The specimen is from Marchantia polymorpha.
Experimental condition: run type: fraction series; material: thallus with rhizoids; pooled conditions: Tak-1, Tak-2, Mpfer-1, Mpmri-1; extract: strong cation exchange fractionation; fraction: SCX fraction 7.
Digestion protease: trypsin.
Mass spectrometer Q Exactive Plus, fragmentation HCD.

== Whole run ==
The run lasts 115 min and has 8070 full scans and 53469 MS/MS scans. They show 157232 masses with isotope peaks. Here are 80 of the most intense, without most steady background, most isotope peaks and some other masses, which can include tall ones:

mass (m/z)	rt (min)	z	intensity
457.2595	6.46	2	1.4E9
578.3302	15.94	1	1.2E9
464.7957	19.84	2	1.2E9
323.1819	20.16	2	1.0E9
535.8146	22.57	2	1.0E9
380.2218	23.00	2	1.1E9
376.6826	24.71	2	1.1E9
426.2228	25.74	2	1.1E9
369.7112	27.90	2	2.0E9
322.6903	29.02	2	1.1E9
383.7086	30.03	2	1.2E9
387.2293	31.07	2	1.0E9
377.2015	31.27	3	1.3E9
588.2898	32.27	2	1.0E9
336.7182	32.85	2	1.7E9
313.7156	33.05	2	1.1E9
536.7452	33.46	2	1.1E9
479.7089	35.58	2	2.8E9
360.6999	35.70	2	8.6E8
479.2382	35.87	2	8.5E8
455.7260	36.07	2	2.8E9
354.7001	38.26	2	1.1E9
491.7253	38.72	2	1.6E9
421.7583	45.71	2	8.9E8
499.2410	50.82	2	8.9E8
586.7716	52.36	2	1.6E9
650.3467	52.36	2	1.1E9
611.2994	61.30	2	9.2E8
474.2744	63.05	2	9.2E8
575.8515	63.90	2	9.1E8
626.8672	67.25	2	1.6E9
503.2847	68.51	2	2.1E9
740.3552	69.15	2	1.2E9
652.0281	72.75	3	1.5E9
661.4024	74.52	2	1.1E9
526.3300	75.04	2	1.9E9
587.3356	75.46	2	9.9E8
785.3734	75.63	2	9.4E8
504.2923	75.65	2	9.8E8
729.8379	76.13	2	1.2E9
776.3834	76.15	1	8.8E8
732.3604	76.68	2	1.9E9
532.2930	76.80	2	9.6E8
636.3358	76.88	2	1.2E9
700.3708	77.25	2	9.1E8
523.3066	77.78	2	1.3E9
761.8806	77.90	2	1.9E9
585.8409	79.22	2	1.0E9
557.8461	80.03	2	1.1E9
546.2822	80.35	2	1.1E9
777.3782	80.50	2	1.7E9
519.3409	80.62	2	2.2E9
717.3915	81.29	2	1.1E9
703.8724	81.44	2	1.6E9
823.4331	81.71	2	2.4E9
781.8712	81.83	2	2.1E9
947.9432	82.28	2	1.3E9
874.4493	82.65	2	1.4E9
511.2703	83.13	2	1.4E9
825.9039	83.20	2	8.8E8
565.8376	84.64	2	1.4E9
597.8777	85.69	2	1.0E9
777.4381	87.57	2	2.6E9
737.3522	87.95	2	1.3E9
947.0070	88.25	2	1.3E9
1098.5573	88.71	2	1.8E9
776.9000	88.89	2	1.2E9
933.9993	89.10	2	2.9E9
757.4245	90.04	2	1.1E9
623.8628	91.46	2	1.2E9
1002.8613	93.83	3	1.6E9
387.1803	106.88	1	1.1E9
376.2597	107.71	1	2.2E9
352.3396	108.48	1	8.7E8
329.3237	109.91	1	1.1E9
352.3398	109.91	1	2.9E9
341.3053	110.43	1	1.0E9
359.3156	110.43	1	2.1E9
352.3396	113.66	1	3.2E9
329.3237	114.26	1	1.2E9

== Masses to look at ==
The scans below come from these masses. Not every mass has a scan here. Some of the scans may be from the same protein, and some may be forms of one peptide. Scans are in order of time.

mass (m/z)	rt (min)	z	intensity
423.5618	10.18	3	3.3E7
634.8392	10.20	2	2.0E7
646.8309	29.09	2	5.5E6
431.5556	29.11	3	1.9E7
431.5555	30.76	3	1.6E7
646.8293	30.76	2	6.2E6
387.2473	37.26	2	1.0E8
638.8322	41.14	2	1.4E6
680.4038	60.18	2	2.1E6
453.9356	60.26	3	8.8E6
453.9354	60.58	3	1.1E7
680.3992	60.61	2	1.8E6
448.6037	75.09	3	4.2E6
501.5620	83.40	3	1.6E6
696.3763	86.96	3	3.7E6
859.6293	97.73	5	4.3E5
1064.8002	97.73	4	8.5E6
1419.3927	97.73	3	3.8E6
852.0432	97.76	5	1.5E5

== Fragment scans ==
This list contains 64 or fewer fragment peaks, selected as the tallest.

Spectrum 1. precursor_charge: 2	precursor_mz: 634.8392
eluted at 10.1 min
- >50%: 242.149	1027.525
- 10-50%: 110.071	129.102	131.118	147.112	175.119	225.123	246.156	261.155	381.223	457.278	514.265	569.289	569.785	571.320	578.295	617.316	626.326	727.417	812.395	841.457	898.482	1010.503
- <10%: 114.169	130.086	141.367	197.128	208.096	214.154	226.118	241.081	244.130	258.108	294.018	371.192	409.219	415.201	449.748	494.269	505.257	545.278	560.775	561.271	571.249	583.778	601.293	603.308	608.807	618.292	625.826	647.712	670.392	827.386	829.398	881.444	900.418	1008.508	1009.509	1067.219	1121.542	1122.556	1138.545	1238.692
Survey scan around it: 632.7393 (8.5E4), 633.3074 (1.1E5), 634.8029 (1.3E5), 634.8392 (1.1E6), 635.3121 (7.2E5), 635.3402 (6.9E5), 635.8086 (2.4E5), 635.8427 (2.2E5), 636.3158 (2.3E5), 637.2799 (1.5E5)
Explained peaks: 147.112 is y1 | 261.155 is y2 | 457.278 is y4 | 670.392 is y6 | 727.417 is y7 | 841.457 is y8 | 898.482 is y9 | 449.748 is y9^2+ | 1027.525 is y10 | 514.265 is y10^2+ | 578.295 is y11^2+ | 242.149 is b2 | 371.192 is b3 | 812.395 is b8 | 1008.508 is b10 | 1122.556 is b11 | 129.102 is y1-H2O | 130.086 is y1-NH3 | 244.130 is y2-NH3 | 881.444 is y9-NH3 | 1009.509 is y10-H2O | 1010.503 is y10-NH3 | 505.257 is y10-H2O^2+ | 1138.545 is y11-NH3 | 569.289 is y11-H2O^2+ | 569.785 is y11-NH3^2+ | 225.123 is b2-NH3 | 214.154 is a2 | 625.826 is p-H2O^2+ | 626.326 is p-NH3^2+ | 197.128 is PV internal | 258.108 is QE internal
Leading candidate: LQEGNGGRPVNK
Confidence: 0.99
From: Elongation factor Ts, mitochondrial (EFTS, A0A176WAV9)

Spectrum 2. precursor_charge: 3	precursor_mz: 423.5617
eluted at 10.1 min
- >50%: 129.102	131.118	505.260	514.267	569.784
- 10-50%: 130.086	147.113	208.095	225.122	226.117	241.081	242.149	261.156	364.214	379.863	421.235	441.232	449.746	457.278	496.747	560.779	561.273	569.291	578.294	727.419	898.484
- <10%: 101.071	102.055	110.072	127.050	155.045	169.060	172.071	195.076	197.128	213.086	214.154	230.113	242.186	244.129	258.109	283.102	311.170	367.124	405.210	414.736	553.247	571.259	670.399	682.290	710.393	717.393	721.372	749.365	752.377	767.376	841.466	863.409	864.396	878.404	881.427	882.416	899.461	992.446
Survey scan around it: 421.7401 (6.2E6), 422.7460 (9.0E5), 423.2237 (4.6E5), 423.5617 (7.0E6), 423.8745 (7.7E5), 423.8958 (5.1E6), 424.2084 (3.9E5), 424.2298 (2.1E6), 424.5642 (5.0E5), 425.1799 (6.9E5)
The same neutral mass as scan 1, in a different charge state and at about the same time. Recurring here: that scan's y4, y6, y7, y8, y9, y9^2+, y10^2+ and y11^2+.
Explained peaks: 147.113 is y1 | 261.156 is y2 | 457.278 is y4 | 670.399 is y6 | 727.419 is y7 | 364.214 is y7^2+ | 841.466 is y8 | 421.235 is y8^2+ | 898.484 is y9 | 449.746 is y9^2+ | 514.267 is y10^2+ | 578.294 is y11^2+ | 242.149 is b2 | 129.102 is y1-H2O | 130.086 is y1-NH3 | 244.129 is y2-NH3 | 710.393 is y7-NH3 | 441.232 is y9-NH3^2+ | 505.260 is y10-H2O^2+ | 569.291 is y11-H2O^2+ | 569.784 is y11-NH3^2+ | 225.122 is b2-NH3 | 214.154 is a2 | 172.071 is GN internal | 197.128 is PV internal | 230.113 is QE-CO internal | 258.109 is QE internal | 311.170 is PVN internal | 101.071 is imm. Q | 102.055 is imm. E
Leading candidate: LQEGNGGRPVNK
Confidence: 0.99
From: Elongation factor Ts, mitochondrial (EFTS, A0A176WAV9)

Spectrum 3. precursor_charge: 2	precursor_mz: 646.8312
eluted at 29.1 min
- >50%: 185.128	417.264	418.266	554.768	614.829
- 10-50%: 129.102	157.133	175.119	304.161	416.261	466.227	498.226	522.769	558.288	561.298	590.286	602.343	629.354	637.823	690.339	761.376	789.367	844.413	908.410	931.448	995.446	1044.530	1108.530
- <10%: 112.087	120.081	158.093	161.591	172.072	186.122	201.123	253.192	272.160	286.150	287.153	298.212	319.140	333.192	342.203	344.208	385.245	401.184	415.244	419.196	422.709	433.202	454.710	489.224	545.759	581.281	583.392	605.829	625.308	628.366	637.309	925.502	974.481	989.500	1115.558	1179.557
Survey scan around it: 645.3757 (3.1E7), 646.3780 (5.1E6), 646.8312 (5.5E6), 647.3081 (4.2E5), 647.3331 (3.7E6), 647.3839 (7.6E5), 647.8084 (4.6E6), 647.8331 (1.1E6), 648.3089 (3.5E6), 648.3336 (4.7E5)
Explained peaks: 175.119 is y1 | 304.161 is y2 | 433.202 is y3 | 561.298 is y4 | 690.339 is y5 | 761.376 is y6 | 908.410 is y7 | 454.710 is y7^2+ | 995.446 is y8 | 498.226 is y8^2+ | 1108.530 is y9 | 554.768 is y9^2+ | 1179.557 is y10 | 590.286 is y10^2+ | 185.128 is b2 | 298.212 is b3 | 385.245 is b4 | 989.500 is b9 | 158.093 is y1-NH3 | 286.150 is y2-H2O | 844.413 is y7-CH4SO | 422.709 is y7-CH4SO^2+ | 931.448 is y8-CH4SO | 466.227 is y8-CH4SO^2+ | 489.224 is y8-H2O^2+ | 1044.530 is y9-CH4SO | 522.769 is y9-CH4SO^2+ | 545.759 is y9-H2O^2+ | 558.288 is y10-CH4SO^2+ | 581.281 is y10-H2O^2+ | 925.502 is b9-CH4SO | 157.133 is a2 | 614.829 is p-CH4SO^2+ | 637.823 is p-H2O^2+ | 201.123 is LS internal | 272.160 is ALS internal | 419.196 is ALSM[+15.9949] internal | 112.087 is imm. R-NH3
Leading candidate: IALSM[+15.9949]AEKEER
Confidence: 0.99
From: Elongation factor Ts, mitochondrial (EFTS, A0A176WAV9)

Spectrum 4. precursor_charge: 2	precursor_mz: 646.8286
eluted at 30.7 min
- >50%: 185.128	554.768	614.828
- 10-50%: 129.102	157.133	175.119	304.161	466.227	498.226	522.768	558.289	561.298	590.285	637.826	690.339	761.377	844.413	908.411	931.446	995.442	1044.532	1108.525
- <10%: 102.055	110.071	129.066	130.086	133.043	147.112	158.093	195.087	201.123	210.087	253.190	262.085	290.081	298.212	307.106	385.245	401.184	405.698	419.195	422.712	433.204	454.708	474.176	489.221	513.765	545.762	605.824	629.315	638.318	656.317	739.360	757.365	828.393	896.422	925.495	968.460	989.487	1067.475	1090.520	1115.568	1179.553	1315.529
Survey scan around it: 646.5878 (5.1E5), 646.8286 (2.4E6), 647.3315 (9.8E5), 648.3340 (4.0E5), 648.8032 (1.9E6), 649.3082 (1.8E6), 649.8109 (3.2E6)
The same precursor as scan 3, but 2 min later. The peaks in common include scan 3's y7, y7^2+, y8, y8^2+, y9, y9^2+, y10 and y10^2+.
Explained peaks: 175.119 is y1 | 304.161 is y2 | 433.204 is y3 | 561.298 is y4 | 690.339 is y5 | 761.377 is y6 | 908.411 is y7 | 454.708 is y7^2+ | 995.442 is y8 | 498.226 is y8^2+ | 1108.525 is y9 | 554.768 is y9^2+ | 1179.553 is y10 | 590.285 is y10^2+ | 185.128 is b2 | 298.212 is b3 | 385.245 is b4 | 989.487 is b9 | 158.093 is y1-NH3 | 844.413 is y7-CH4SO | 422.712 is y7-CH4SO^2+ | 931.446 is y8-CH4SO | 466.227 is y8-CH4SO^2+ | 489.221 is y8-H2O^2+ | 1044.532 is y9-CH4SO | 1090.520 is y9-H2O | 522.768 is y9-CH4SO^2+ | 545.762 is y9-H2O^2+ | 1115.568 is y10-CH4SO | 558.289 is y10-CH4SO^2+ | 925.495 is b9-CH4SO | 157.133 is a2 | 614.828 is p-CH4SO^2+ | 637.826 is p-H2O^2+ | 638.318 is p-NH3^2+ | 201.123 is LS internal | 419.195 is ALSM[+15.9949] internal | 102.055 is imm. E
Leading candidate: IALSM[+15.9949]AEKEER
Confidence: 0.99
From: Elongation factor Ts, mitochondrial (EFTS, A0A176WAV9)

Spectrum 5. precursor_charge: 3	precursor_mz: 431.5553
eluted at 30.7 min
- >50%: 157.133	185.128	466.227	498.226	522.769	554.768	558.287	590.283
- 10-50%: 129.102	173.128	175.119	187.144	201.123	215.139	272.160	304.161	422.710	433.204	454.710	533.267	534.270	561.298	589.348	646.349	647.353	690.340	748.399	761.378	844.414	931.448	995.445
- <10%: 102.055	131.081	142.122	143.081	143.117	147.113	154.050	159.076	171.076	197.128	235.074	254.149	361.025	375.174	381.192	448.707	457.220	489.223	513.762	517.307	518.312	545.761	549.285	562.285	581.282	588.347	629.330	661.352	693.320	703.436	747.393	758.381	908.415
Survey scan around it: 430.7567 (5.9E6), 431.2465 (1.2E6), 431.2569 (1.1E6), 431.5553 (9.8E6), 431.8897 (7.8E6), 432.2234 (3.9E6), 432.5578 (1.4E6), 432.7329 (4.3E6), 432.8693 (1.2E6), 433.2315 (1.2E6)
The same neutral mass as scan 4, at another charge and at about the same time. The peaks in common include that scan's y5, y6, y7, y7^2+, y8, y8^2+, y9^2+ and y10^2+.
Explained peaks: 175.119 is y1 | 304.161 is y2 | 433.204 is y3 | 561.298 is y4 | 690.340 is y5 | 761.378 is y6 | 381.192 is y6^2+ | 908.415 is y7 | 454.710 is y7^2+ | 995.445 is y8 | 498.226 is y8^2+ | 554.768 is y9^2+ | 590.283 is y10^2+ | 185.128 is b2 | 844.414 is y7-CH4SO | 422.710 is y7-CH4SO^2+ | 931.448 is y8-CH4SO | 466.227 is y8-CH4SO^2+ | 489.223 is y8-H2O^2+ | 522.769 is y9-CH4SO^2+ | 545.761 is y9-H2O^2+ | 558.287 is y10-CH4SO^2+ | 581.282 is y10-H2O^2+ | 157.133 is a2 | 173.128 is LS-CO internal | 201.123 is LS internal | 235.074 is SM[+15.9949] internal | 254.149 is ALS-H2O internal | 272.160 is ALS internal | 102.055 is imm. E
Leading candidate: IALSM[+15.9949]AEKEER
Confidence: 0.99
From: Elongation factor Ts, mitochondrial (EFTS, A0A176WAV9)

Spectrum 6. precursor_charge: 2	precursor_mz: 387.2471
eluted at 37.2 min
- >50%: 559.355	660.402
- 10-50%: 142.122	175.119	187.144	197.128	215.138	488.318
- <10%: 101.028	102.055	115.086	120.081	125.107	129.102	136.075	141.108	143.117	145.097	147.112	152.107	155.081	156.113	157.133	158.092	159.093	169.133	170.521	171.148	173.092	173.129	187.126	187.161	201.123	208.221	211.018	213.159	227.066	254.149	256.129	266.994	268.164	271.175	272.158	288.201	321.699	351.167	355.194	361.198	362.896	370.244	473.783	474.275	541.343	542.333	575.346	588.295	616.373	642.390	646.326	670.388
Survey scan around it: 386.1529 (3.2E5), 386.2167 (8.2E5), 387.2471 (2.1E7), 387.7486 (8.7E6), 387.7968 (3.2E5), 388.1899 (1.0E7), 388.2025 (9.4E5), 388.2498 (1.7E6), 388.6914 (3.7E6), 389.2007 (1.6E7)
Explained peaks: 175.119 is y1 | 288.201 is y2 | 488.318 is y4 | 559.355 is y5 | 660.402 is y6 | 215.138 is b2 | 158.092 is y1-NH3 | 271.175 is y2-NH3 | 370.244 is y3-NH3 | 541.343 is y5-H2O | 542.333 is y5-NH3 | 642.390 is y6-H2O | 321.699 is y6-H2O^2+ | 197.128 is b2-H2O | 268.164 is b3-H2O | 187.144 is a2 | 145.097 is TA-CO internal | 155.081 is TA-H2O internal | 173.092 is TA internal | 173.129 is TV-CO internal | 201.123 is TV internal | 213.159 is VL internal | 254.149 is ATV-H2O internal | 272.158 is ATV internal
Leading candidate: ITATVLR
Confidence: 0.90
From: Elongation factor Ts, mitochondrial (EFTS, A0A176WAV9)

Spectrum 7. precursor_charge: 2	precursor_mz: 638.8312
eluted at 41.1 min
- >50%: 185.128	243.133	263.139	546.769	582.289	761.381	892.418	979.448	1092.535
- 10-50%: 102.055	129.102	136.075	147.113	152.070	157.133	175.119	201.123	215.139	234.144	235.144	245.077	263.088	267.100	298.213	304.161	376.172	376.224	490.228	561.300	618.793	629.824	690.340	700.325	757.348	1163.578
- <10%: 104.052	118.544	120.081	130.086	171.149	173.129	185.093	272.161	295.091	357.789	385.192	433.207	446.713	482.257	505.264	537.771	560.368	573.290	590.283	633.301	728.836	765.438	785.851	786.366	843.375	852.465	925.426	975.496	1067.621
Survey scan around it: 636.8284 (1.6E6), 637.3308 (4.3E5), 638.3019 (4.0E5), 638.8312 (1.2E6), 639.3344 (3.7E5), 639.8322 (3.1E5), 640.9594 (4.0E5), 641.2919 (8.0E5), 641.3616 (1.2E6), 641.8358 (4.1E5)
Relative to scan 4, this peptide measures about 15.99 Da lighter. Shared peaks include that scan's b2, b3, y1, y2, y3, y4, y5 and y6. Moved by the same mass, divided by the ion's charge: that scan's y7 to 892.418, y7^2+ to 446.713, y8 to 979.448, y8^2+ to 490.228, y9 to 1092.535.
Explained peaks: 175.119 is y1 | 304.161 is y2 | 433.207 is y3 | 561.300 is y4 | 690.340 is y5 | 761.381 is y6 | 892.418 is y7 | 446.713 is y7^2+ | 979.448 is y8 | 490.228 is y8^2+ | 1092.535 is y9 | 546.769 is y9^2+ | 1163.578 is y10 | 582.289 is y10^2+ | 185.128 is b2 | 298.213 is b3 | 537.771 is y9-H2O^2+ | 573.290 is y10-H2O^2+ | 157.133 is a2 | 629.824 is p-H2O^2+ | 173.129 is LS-CO internal | 201.123 is LS internal | 272.161 is ALS internal | 102.055 is imm. E | 104.052 is imm. M
Leading candidate: IALSMAEKEER
Confidence: 0.99
From: Elongation factor Ts, mitochondrial (EFTS, A0A176WAV9)

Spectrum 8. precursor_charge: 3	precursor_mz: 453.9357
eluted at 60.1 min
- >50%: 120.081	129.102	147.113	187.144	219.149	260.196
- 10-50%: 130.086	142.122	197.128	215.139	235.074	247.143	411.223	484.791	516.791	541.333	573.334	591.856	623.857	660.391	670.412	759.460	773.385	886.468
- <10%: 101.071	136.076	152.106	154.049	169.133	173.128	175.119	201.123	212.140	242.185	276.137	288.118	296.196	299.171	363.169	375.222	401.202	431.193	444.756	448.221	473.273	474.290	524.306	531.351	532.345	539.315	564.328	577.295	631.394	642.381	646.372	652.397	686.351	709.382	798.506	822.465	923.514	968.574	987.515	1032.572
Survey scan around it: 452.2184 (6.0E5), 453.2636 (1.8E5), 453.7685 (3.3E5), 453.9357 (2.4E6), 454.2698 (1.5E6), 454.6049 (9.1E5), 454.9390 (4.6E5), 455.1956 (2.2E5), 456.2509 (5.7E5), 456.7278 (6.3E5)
Explained peaks: 147.113 is y1 | 260.196 is y2 | 375.222 is y3 | 474.290 is y4 | 670.412 is y6 | 798.506 is y7 | 473.273 is y8^2+ | 1032.572 is y9 | 516.791 is y9^2+ | 573.334 is y10^2+ | 623.857 is y11^2+ | 215.139 is b2 | 129.102 is y1-H2O | 130.086 is y1-NH3 | 242.185 is y2-H2O | 652.397 is y6-H2O | 968.574 is y9-CH4SO | 484.791 is y9-CH4SO^2+ | 541.333 is y10-CH4SO^2+ | 564.328 is y10-H2O^2+ | 591.856 is y11-CH4SO^2+ | 197.128 is b2-H2O | 187.144 is a2 | 173.128 is LS-CO internal | 201.123 is LS internal | 235.074 is SM[+15.9949] internal | 276.137 is M[+15.9949]K internal | 296.196 is PVV internal | 363.169 is SM[+15.9949]K internal | 411.223 is PVVD internal | 524.306 is PVVDI internal
Leading candidate: ITLSM[+15.9949]KPVVDIK
Confidence: 0.99
From: Elongation factor Ts, mitochondrial (EFTS, A0A176WAV9)

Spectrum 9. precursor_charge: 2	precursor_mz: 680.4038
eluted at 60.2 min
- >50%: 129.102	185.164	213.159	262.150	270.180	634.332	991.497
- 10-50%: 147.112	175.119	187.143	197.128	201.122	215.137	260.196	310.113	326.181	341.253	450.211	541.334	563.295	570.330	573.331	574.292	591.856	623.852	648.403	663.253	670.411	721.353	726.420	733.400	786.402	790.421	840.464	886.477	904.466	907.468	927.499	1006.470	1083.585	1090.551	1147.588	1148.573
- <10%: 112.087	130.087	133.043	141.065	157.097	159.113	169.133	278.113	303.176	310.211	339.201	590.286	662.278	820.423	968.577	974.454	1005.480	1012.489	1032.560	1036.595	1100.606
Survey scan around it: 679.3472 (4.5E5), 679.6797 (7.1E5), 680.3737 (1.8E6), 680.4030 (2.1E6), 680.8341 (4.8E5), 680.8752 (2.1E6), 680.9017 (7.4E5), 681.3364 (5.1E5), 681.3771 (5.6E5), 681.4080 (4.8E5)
The same neutral mass as scan 8, in a different charge state and at about the same time. Shared peaks include that scan's b2, y1, y2, y6, y9, y10^2+ and y11^2+.
Explained peaks: 147.112 is y1 | 260.196 is y2 | 670.411 is y6 | 1032.560 is y9 | 573.331 is y10^2+ | 623.852 is y11^2+ | 215.137 is b2 | 1100.606 is b10 | 129.102 is y1-H2O | 130.087 is y1-NH3 | 968.577 is y9-CH4SO | 541.334 is y10-CH4SO^2+ | 591.856 is y11-CH4SO^2+ | 197.128 is b2-H2O | 310.211 is b3-H2O | 1036.595 is b10-CH4SO | 1083.585 is b10-NH3 | 187.143 is a2
Leading candidate: ITLSM[+15.9949]KPVVDIK
Confidence: 0.90
From: Elongation factor Ts, mitochondrial (EFTS, A0A176WAV9)
Further peaks fit a co-eluting peptide: VLGVSNGVALM[+15.9949]QR (2+, m/z 680.37): 175.119 is y1 | 213.159 is b2 | 270.180 is b3 | 303.176 is y2 | 450.211 is y3 | 563.295 is y4 | 634.332 is y5 | 733.400 is y6 | 790.421 is y7 | 904.466 is y8 | 991.497 is y9 | 1147.588 is y11

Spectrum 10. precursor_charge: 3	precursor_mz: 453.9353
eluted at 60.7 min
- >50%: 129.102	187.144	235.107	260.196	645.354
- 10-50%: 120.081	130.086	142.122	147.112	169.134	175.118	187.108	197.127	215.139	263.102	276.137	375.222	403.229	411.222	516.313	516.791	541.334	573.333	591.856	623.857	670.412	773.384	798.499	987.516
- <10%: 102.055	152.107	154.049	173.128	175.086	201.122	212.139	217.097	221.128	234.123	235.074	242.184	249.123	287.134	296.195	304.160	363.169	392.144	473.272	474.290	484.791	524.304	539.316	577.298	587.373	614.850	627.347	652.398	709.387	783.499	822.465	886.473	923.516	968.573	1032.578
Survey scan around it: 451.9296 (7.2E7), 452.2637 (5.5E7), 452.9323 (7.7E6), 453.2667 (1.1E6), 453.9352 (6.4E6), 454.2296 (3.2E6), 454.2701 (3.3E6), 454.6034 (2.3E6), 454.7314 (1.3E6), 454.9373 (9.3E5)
The same precursor as scan 8. Shared peaks include that scan's y4, y6, y7, y8^2+, y9, y9^2+, y10^2+ and y11^2+.
Explained peaks: 147.112 is y1 | 260.196 is y2 | 375.222 is y3 | 474.290 is y4 | 670.412 is y6 | 798.499 is y7 | 473.272 is y8^2+ | 1032.578 is y9 | 516.791 is y9^2+ | 573.333 is y10^2+ | 623.857 is y11^2+ | 215.139 is b2 | 129.102 is y1-H2O | 130.086 is y1-NH3 | 242.184 is y2-H2O | 652.398 is y6-H2O | 968.573 is y9-CH4SO | 484.791 is y9-CH4SO^2+ | 541.334 is y10-CH4SO^2+ | 591.856 is y11-CH4SO^2+ | 614.850 is y11-H2O^2+ | 197.127 is b2-H2O | 187.144 is a2 | 173.128 is LS-CO internal | 201.122 is LS internal | 235.074 is SM[+15.9949] internal | 276.137 is M[+15.9949]K internal | 296.195 is PVV internal | 363.169 is SM[+15.9949]K internal | 411.222 is PVVD internal | 524.304 is PVVDI internal
Leading candidate: ITLSM[+15.9949]KPVVDIK
Confidence: 0.99
From: Elongation factor Ts, mitochondrial (EFTS, A0A176WAV9)

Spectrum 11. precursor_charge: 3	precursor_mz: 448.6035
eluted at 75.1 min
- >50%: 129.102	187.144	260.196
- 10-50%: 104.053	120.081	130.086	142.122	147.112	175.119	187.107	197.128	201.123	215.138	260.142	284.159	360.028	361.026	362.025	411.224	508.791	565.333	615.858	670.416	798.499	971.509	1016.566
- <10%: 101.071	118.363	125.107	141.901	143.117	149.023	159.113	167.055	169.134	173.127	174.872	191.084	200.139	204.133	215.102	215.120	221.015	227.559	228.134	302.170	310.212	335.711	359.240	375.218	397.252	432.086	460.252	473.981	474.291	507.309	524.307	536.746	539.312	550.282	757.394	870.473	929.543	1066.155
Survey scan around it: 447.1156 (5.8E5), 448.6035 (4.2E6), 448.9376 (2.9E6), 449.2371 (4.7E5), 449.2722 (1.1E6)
Compared with scan 10, the neutral mass is about 16.00 Da lighter. The peaks in common include that scan's b2, y1, y2, y3, y4, y6 and y7. Moved by the same mass, divided by the ion's charge: scan 10's y9 to 1016.566, y9^2+ to 508.791, y10^2+ to 565.333, y11^2+ to 615.858.
Explained peaks: 147.112 is y1 | 260.196 is y2 | 375.218 is y3 | 474.291 is y4 | 670.416 is y6 | 335.711 is y6^2+ | 798.499 is y7 | 929.543 is y8 | 1016.566 is y9 | 508.791 is y9^2+ | 565.333 is y10^2+ | 615.858 is y11^2+ | 215.138 is b2 | 129.102 is y1-H2O | 130.086 is y1-NH3 | 197.128 is b2-H2O | 310.212 is b3-H2O | 187.144 is a2 | 173.127 is LS-CO internal | 187.107 is VD-CO internal | 201.123 is LS internal | 215.102 is VD internal | 260.142 is MK internal | 284.159 is TLS-H2O internal | 302.170 is TLS internal | 411.224 is PVVD internal | 524.307 is PVVDI internal | 104.053 is imm. M
Leading candidate: ITLSMKPVVDIK
Confidence: 0.99
From: Elongation factor Ts, mitochondrial (EFTS, A0A176WAV9)

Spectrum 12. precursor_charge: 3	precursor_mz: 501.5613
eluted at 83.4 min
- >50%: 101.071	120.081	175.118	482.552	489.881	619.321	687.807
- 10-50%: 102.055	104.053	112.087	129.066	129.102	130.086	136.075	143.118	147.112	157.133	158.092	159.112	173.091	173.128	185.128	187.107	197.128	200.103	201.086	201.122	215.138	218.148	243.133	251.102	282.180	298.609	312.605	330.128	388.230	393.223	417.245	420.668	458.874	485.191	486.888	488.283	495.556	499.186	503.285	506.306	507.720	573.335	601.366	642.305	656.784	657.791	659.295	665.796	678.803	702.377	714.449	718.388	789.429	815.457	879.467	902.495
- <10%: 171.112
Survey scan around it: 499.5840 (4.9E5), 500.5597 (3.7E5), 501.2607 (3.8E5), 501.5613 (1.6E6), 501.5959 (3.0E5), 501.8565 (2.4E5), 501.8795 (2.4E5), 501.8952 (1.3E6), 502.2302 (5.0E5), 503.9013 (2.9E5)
Explained peaks: 175.118 is y1 | 393.223 is y3 | 506.306 is y4 | 659.295 is y12^2+ | 687.807 is y13^2+ | 458.874 is y13^3+ | 482.552 is y14^3+ | 129.066 is b2 | 507.720 is y8-NH3^2+ | 678.803 is y13-H2O^2+ | 101.071 is a2 | 158.092 is a3 | 495.556 is p-H2O^3+ | 499.186 is FE[+37.9469]IA internal | 112.087 is imm. R-NH3 | 120.081 is imm. F
Leading candidate: GAGGGATNPFEIAFR + a calcium ion in place of two protons (+37.947 Da) (site open)
Confidence: 0.40
From: Elongation factor Ts, mitochondrial (EFTS, A0A176WAV9), if the peptide is right

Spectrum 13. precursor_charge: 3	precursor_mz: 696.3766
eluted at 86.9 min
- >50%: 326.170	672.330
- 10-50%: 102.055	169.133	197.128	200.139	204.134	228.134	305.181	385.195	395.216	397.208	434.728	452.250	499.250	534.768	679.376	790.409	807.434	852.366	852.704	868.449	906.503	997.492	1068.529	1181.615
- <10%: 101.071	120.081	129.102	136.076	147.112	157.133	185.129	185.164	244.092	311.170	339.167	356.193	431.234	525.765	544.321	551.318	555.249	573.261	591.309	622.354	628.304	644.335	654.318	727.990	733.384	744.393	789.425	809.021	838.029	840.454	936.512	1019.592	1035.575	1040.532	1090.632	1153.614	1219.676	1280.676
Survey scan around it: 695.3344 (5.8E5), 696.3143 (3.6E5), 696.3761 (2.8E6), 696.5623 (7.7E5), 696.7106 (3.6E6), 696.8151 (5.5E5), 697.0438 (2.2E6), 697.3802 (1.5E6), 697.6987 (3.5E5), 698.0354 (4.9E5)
Explained peaks: 147.112 is y1 | 204.134 is y2 | 305.181 is y3 | 452.250 is y4 | 551.318 is y5 | 622.354 is y6 | 679.376 is y7 | 807.434 is y8 | 906.503 is y9 | 1019.592 is y10 | 1090.632 is y11 | 1219.676 is y12 | 573.261 is b5 | 672.330 is b6 | 385.195 is b7^2+ | 868.449 is b8 | 434.728 is b8^2+ | 997.492 is b9 | 499.250 is b9^2+ | 1068.529 is b10 | 534.768 is b10^2+ | 1181.615 is b11 | 591.309 is b11^2+ | 1280.676 is b12 | 733.384 is b14^2+ | 129.102 is y1-H2O | 789.425 is y8-H2O | 790.409 is y8-NH3 | 395.216 is y8-H2O^2+ | 555.249 is b5-H2O | 654.318 is b6-H2O | 525.765 is b10-H2O^2+ | 644.335 is a6 | 840.454 is a8 | 1040.532 is a10 | 1153.614 is a11 | 157.133 is AL-CO internal | 169.133 is VP-CO internal | 185.129 is AL internal | 197.128 is VP internal | 200.139 is VQ-CO internal | 228.134 is VQ internal | 326.170 is PVE internal | 356.193 is VQGA internal | 397.208 is PVEA internal | 101.071 is imm. Q | 102.055 is imm. E | 120.081 is imm. F
Leading candidate: REDATVPVEALVQGAVFTGK
Confidence: 0.99
From: Elongation factor Ts, mitochondrial (EFTS, A0A176WAV9)

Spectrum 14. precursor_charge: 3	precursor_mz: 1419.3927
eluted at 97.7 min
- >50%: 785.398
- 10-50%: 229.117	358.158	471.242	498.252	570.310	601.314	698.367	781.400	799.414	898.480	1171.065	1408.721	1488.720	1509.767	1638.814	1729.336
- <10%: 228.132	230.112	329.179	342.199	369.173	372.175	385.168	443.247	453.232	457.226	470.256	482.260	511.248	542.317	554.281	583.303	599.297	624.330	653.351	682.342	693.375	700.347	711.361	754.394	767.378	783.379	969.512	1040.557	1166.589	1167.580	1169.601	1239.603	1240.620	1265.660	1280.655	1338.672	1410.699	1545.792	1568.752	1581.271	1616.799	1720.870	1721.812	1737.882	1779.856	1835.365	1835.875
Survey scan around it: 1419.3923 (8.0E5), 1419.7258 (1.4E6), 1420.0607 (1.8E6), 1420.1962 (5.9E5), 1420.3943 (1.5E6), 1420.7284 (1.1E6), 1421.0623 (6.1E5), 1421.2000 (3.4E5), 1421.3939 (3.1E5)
Explained peaks: 601.314 is y5 | 785.398 is y7 | 898.480 is y8 | 969.512 is y9 | 1040.557 is y10 | 1169.601 is y11 | 1408.721 is y14 | 1509.767 is y15 | 1638.814 is y16 | 1737.882 is y17 | 229.117 is b2 | 358.158 is b3 | 471.242 is b4 | 570.310 is b5 | 698.367 is b6 | 799.414 is b7 | 1167.580 is b11 | 1280.655 is b12 | 583.303 is y5-H2O | 453.232 is b4-H2O | 781.400 is b7-H2O | 443.247 is a4 | 542.317 is a5 | 228.132 is VQ internal | 230.112 is QT internal | 329.179 is VQT internal | 342.199 is ELV internal | 369.173 is PEAA internal | 372.175 is EEL internal | 457.226 is VEEV internal | 470.256 is ELVQ internal | 482.260 is PEAAI internal | 511.248 is PAAEAA internal
Leading candidate: VEELVQTPEAAIPEAVEEKVEEVVETPAAEAAIPSPVEEK
Confidence: 0.90
From: Elongation factor Ts, mitochondrial (EFTS, A0A176WAV9)
Further peaks fit a co-eluting peptide: TPADIPWGDSGVDYVVESTGVFTNIAK (2+, m/z 1419.70): 385.168 is b4 | 498.252 is b5 | 1166.589 is y11 | 1265.660 is y12

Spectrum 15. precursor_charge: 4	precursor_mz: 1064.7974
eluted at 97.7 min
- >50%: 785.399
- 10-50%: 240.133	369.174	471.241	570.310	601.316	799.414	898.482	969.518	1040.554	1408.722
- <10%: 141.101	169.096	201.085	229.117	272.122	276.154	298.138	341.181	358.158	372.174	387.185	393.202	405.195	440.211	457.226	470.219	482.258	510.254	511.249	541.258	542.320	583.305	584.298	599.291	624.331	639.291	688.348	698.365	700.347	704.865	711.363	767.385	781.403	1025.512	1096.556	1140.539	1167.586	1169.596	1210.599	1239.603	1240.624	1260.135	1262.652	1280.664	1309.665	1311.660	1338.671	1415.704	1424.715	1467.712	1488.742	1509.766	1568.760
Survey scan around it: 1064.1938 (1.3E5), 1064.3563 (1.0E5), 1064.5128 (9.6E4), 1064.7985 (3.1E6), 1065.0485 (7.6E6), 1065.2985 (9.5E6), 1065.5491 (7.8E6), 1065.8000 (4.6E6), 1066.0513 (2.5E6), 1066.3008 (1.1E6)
Same neutral mass as scan 14, at another charge and at about the same time. The peaks in common include scan 14's y5, y7, y8, y9, y10, y11, y14 and y15.
Explained peaks: 276.154 is y2 | 405.195 is y3 | 601.316 is y5 | 688.348 is y6 | 785.399 is y7 | 393.202 is y7^2+ | 898.482 is y8 | 969.518 is y9 | 1040.554 is y10 | 1169.596 is y11 | 1240.624 is y12 | 1311.660 is y13 | 1408.722 is y14 | 704.865 is y14^2+ | 1509.766 is y15 | 1488.742 is y28^2+ | 229.117 is b2 | 358.158 is b3 | 471.241 is b4 | 570.310 is b5 | 698.365 is b6 | 799.414 is b7 | 1025.512 is b9 | 1167.586 is b11 | 1280.664 is b12 | 1210.599 is b22^2+ | 1260.135 is b23^2+ | 1309.665 is b24^2+ | 1424.715 is b26^2+ | 387.185 is y3-H2O | 583.305 is y5-H2O | 767.385 is y7-H2O | 781.403 is b7-H2O | 1415.704 is b26-H2O^2+ | 141.101 is PA-CO internal | 169.096 is PA internal | 201.085 is EA internal | 240.133 is PAA internal | 272.122 is EAA internal | 298.138 is PEA internal | 341.181 is TPAA internal | 369.174 is PEAA internal | 372.174 is EEL internal | 440.211 is PAAEA internal | 457.226 is VEEV internal | 482.258 is PEAAI internal | 510.254 is PSPVE internal | 511.249 is PAAEAA internal | 639.291 is PSPVEE internal
Leading candidate: VEELVQTPEAAIPEAVEEKVEEVVETPAAEAAIPSPVEEK
Confidence: 0.99
From: Elongation factor Ts, mitochondrial (EFTS, A0A176WAV9)

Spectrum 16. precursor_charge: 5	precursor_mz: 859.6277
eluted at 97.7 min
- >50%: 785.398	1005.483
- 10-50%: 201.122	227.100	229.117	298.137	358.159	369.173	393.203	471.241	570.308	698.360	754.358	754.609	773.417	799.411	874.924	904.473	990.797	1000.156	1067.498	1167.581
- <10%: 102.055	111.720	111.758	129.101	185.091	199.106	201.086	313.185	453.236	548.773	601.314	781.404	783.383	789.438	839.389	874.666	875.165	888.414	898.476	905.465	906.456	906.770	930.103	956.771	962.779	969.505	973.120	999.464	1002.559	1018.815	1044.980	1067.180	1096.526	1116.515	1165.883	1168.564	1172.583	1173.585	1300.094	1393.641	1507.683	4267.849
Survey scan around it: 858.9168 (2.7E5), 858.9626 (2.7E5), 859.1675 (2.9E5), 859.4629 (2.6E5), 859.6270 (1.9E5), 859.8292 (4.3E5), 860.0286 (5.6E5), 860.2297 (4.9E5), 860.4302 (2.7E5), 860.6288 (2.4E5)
Explained peaks: 601.314 is y5 | 785.398 is y7 | 393.203 is y7^2+ | 898.476 is y8 | 969.505 is y9 | 888.414 is y17^2+ | 1116.515 is y21^2+ | 930.103 is y26^3+ | 973.120 is y27^3+ | 1507.683 is y28^2+ | 1005.483 is y28^3+ | 1165.883 is y33^3+ | 229.117 is b2 | 358.159 is b3 | 471.241 is b4 | 570.308 is b5 | 698.360 is b6 | 799.411 is b7 | 1096.526 is b10 | 1167.581 is b11 | 129.101 is y1-H2O | 453.236 is b4-H2O | 781.404 is b7-H2O | 201.122 is a2 | 185.091 is PS internal | 199.106 is TP internal | 201.086 is EA internal | 227.100 is PE internal | 298.137 is PEA internal | 369.173 is PEAA internal | 102.055 is imm. E
Leading candidate: VEELVQTPEAAIPEAVEEKVEEVVETPAAEAAIPSPVEEK plus a calcium ion in place of two protons (+37.947 Da), site not determined
Confidence: 0.40
From: Elongation factor Ts, mitochondrial (EFTS, A0A176WAV9), if the peptide is right

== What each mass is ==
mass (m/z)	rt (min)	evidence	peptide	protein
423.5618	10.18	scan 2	LQEGNGGRPVNK	EFTS
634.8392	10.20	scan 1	LQEGNGGRPVNK	EFTS
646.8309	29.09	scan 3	IALSM[+15.9949]AEKEER	EFTS
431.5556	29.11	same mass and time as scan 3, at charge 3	IALSM[+15.9949]AEKEER	EFTS
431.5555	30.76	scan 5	IALSM[+15.9949]AEKEER	EFTS
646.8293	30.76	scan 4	IALSM[+15.9949]AEKEER	EFTS
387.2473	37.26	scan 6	ITATVLR	EFTS
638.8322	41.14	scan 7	IALSMAEKEER	EFTS
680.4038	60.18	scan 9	ITLSM[+15.9949]KPVVDIK	EFTS
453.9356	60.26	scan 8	ITLSM[+15.9949]KPVVDIK	EFTS
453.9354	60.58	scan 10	ITLSM[+15.9949]KPVVDIK	EFTS
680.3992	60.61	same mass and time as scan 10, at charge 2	ITLSM[+15.9949]KPVVDIK	EFTS
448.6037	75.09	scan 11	ITLSMKPVVDIK	EFTS
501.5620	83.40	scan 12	GAGGGATNPFEIAFR + a calcium ion in place of two protons (+37.947 Da) (site open) (only a guess)	EFTS, if the peptide is right
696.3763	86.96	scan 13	REDATVPVEALVQGAVFTGK	EFTS
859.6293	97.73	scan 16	VEELVQTPEAAIPEAVEEKVEEVVETPAAEAAIPSPVEEK with a calcium ion in place of two protons (+37.947 Da); the site is not settled (only a guess)	EFTS, if the peptide is right
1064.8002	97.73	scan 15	VEELVQTPEAAIPEAVEEKVEEVVETPAAEAAIPSPVEEK	EFTS
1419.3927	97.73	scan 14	VEELVQTPEAAIPEAVEEKVEEVVETPAAEAAIPSPVEEK	EFTS
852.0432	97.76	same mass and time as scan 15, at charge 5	VEELVQTPEAAIPEAVEEKVEEVVETPAAEAAIPSPVEEK	EFTS

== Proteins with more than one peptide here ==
- Scans 1, 2, 3, 4, 5, 6, 7, 8, 9, 10, 11, 13, 14 and 15: 6 peptides of Elongation factor Ts, mitochondrial (EFTS, A0A176WAV9). These scans cover residues 228-247, 305-315, 333-344, 420-426, 432-443 and 882-921 of its 1456 residues. Scans 12 and 16 may belong here too.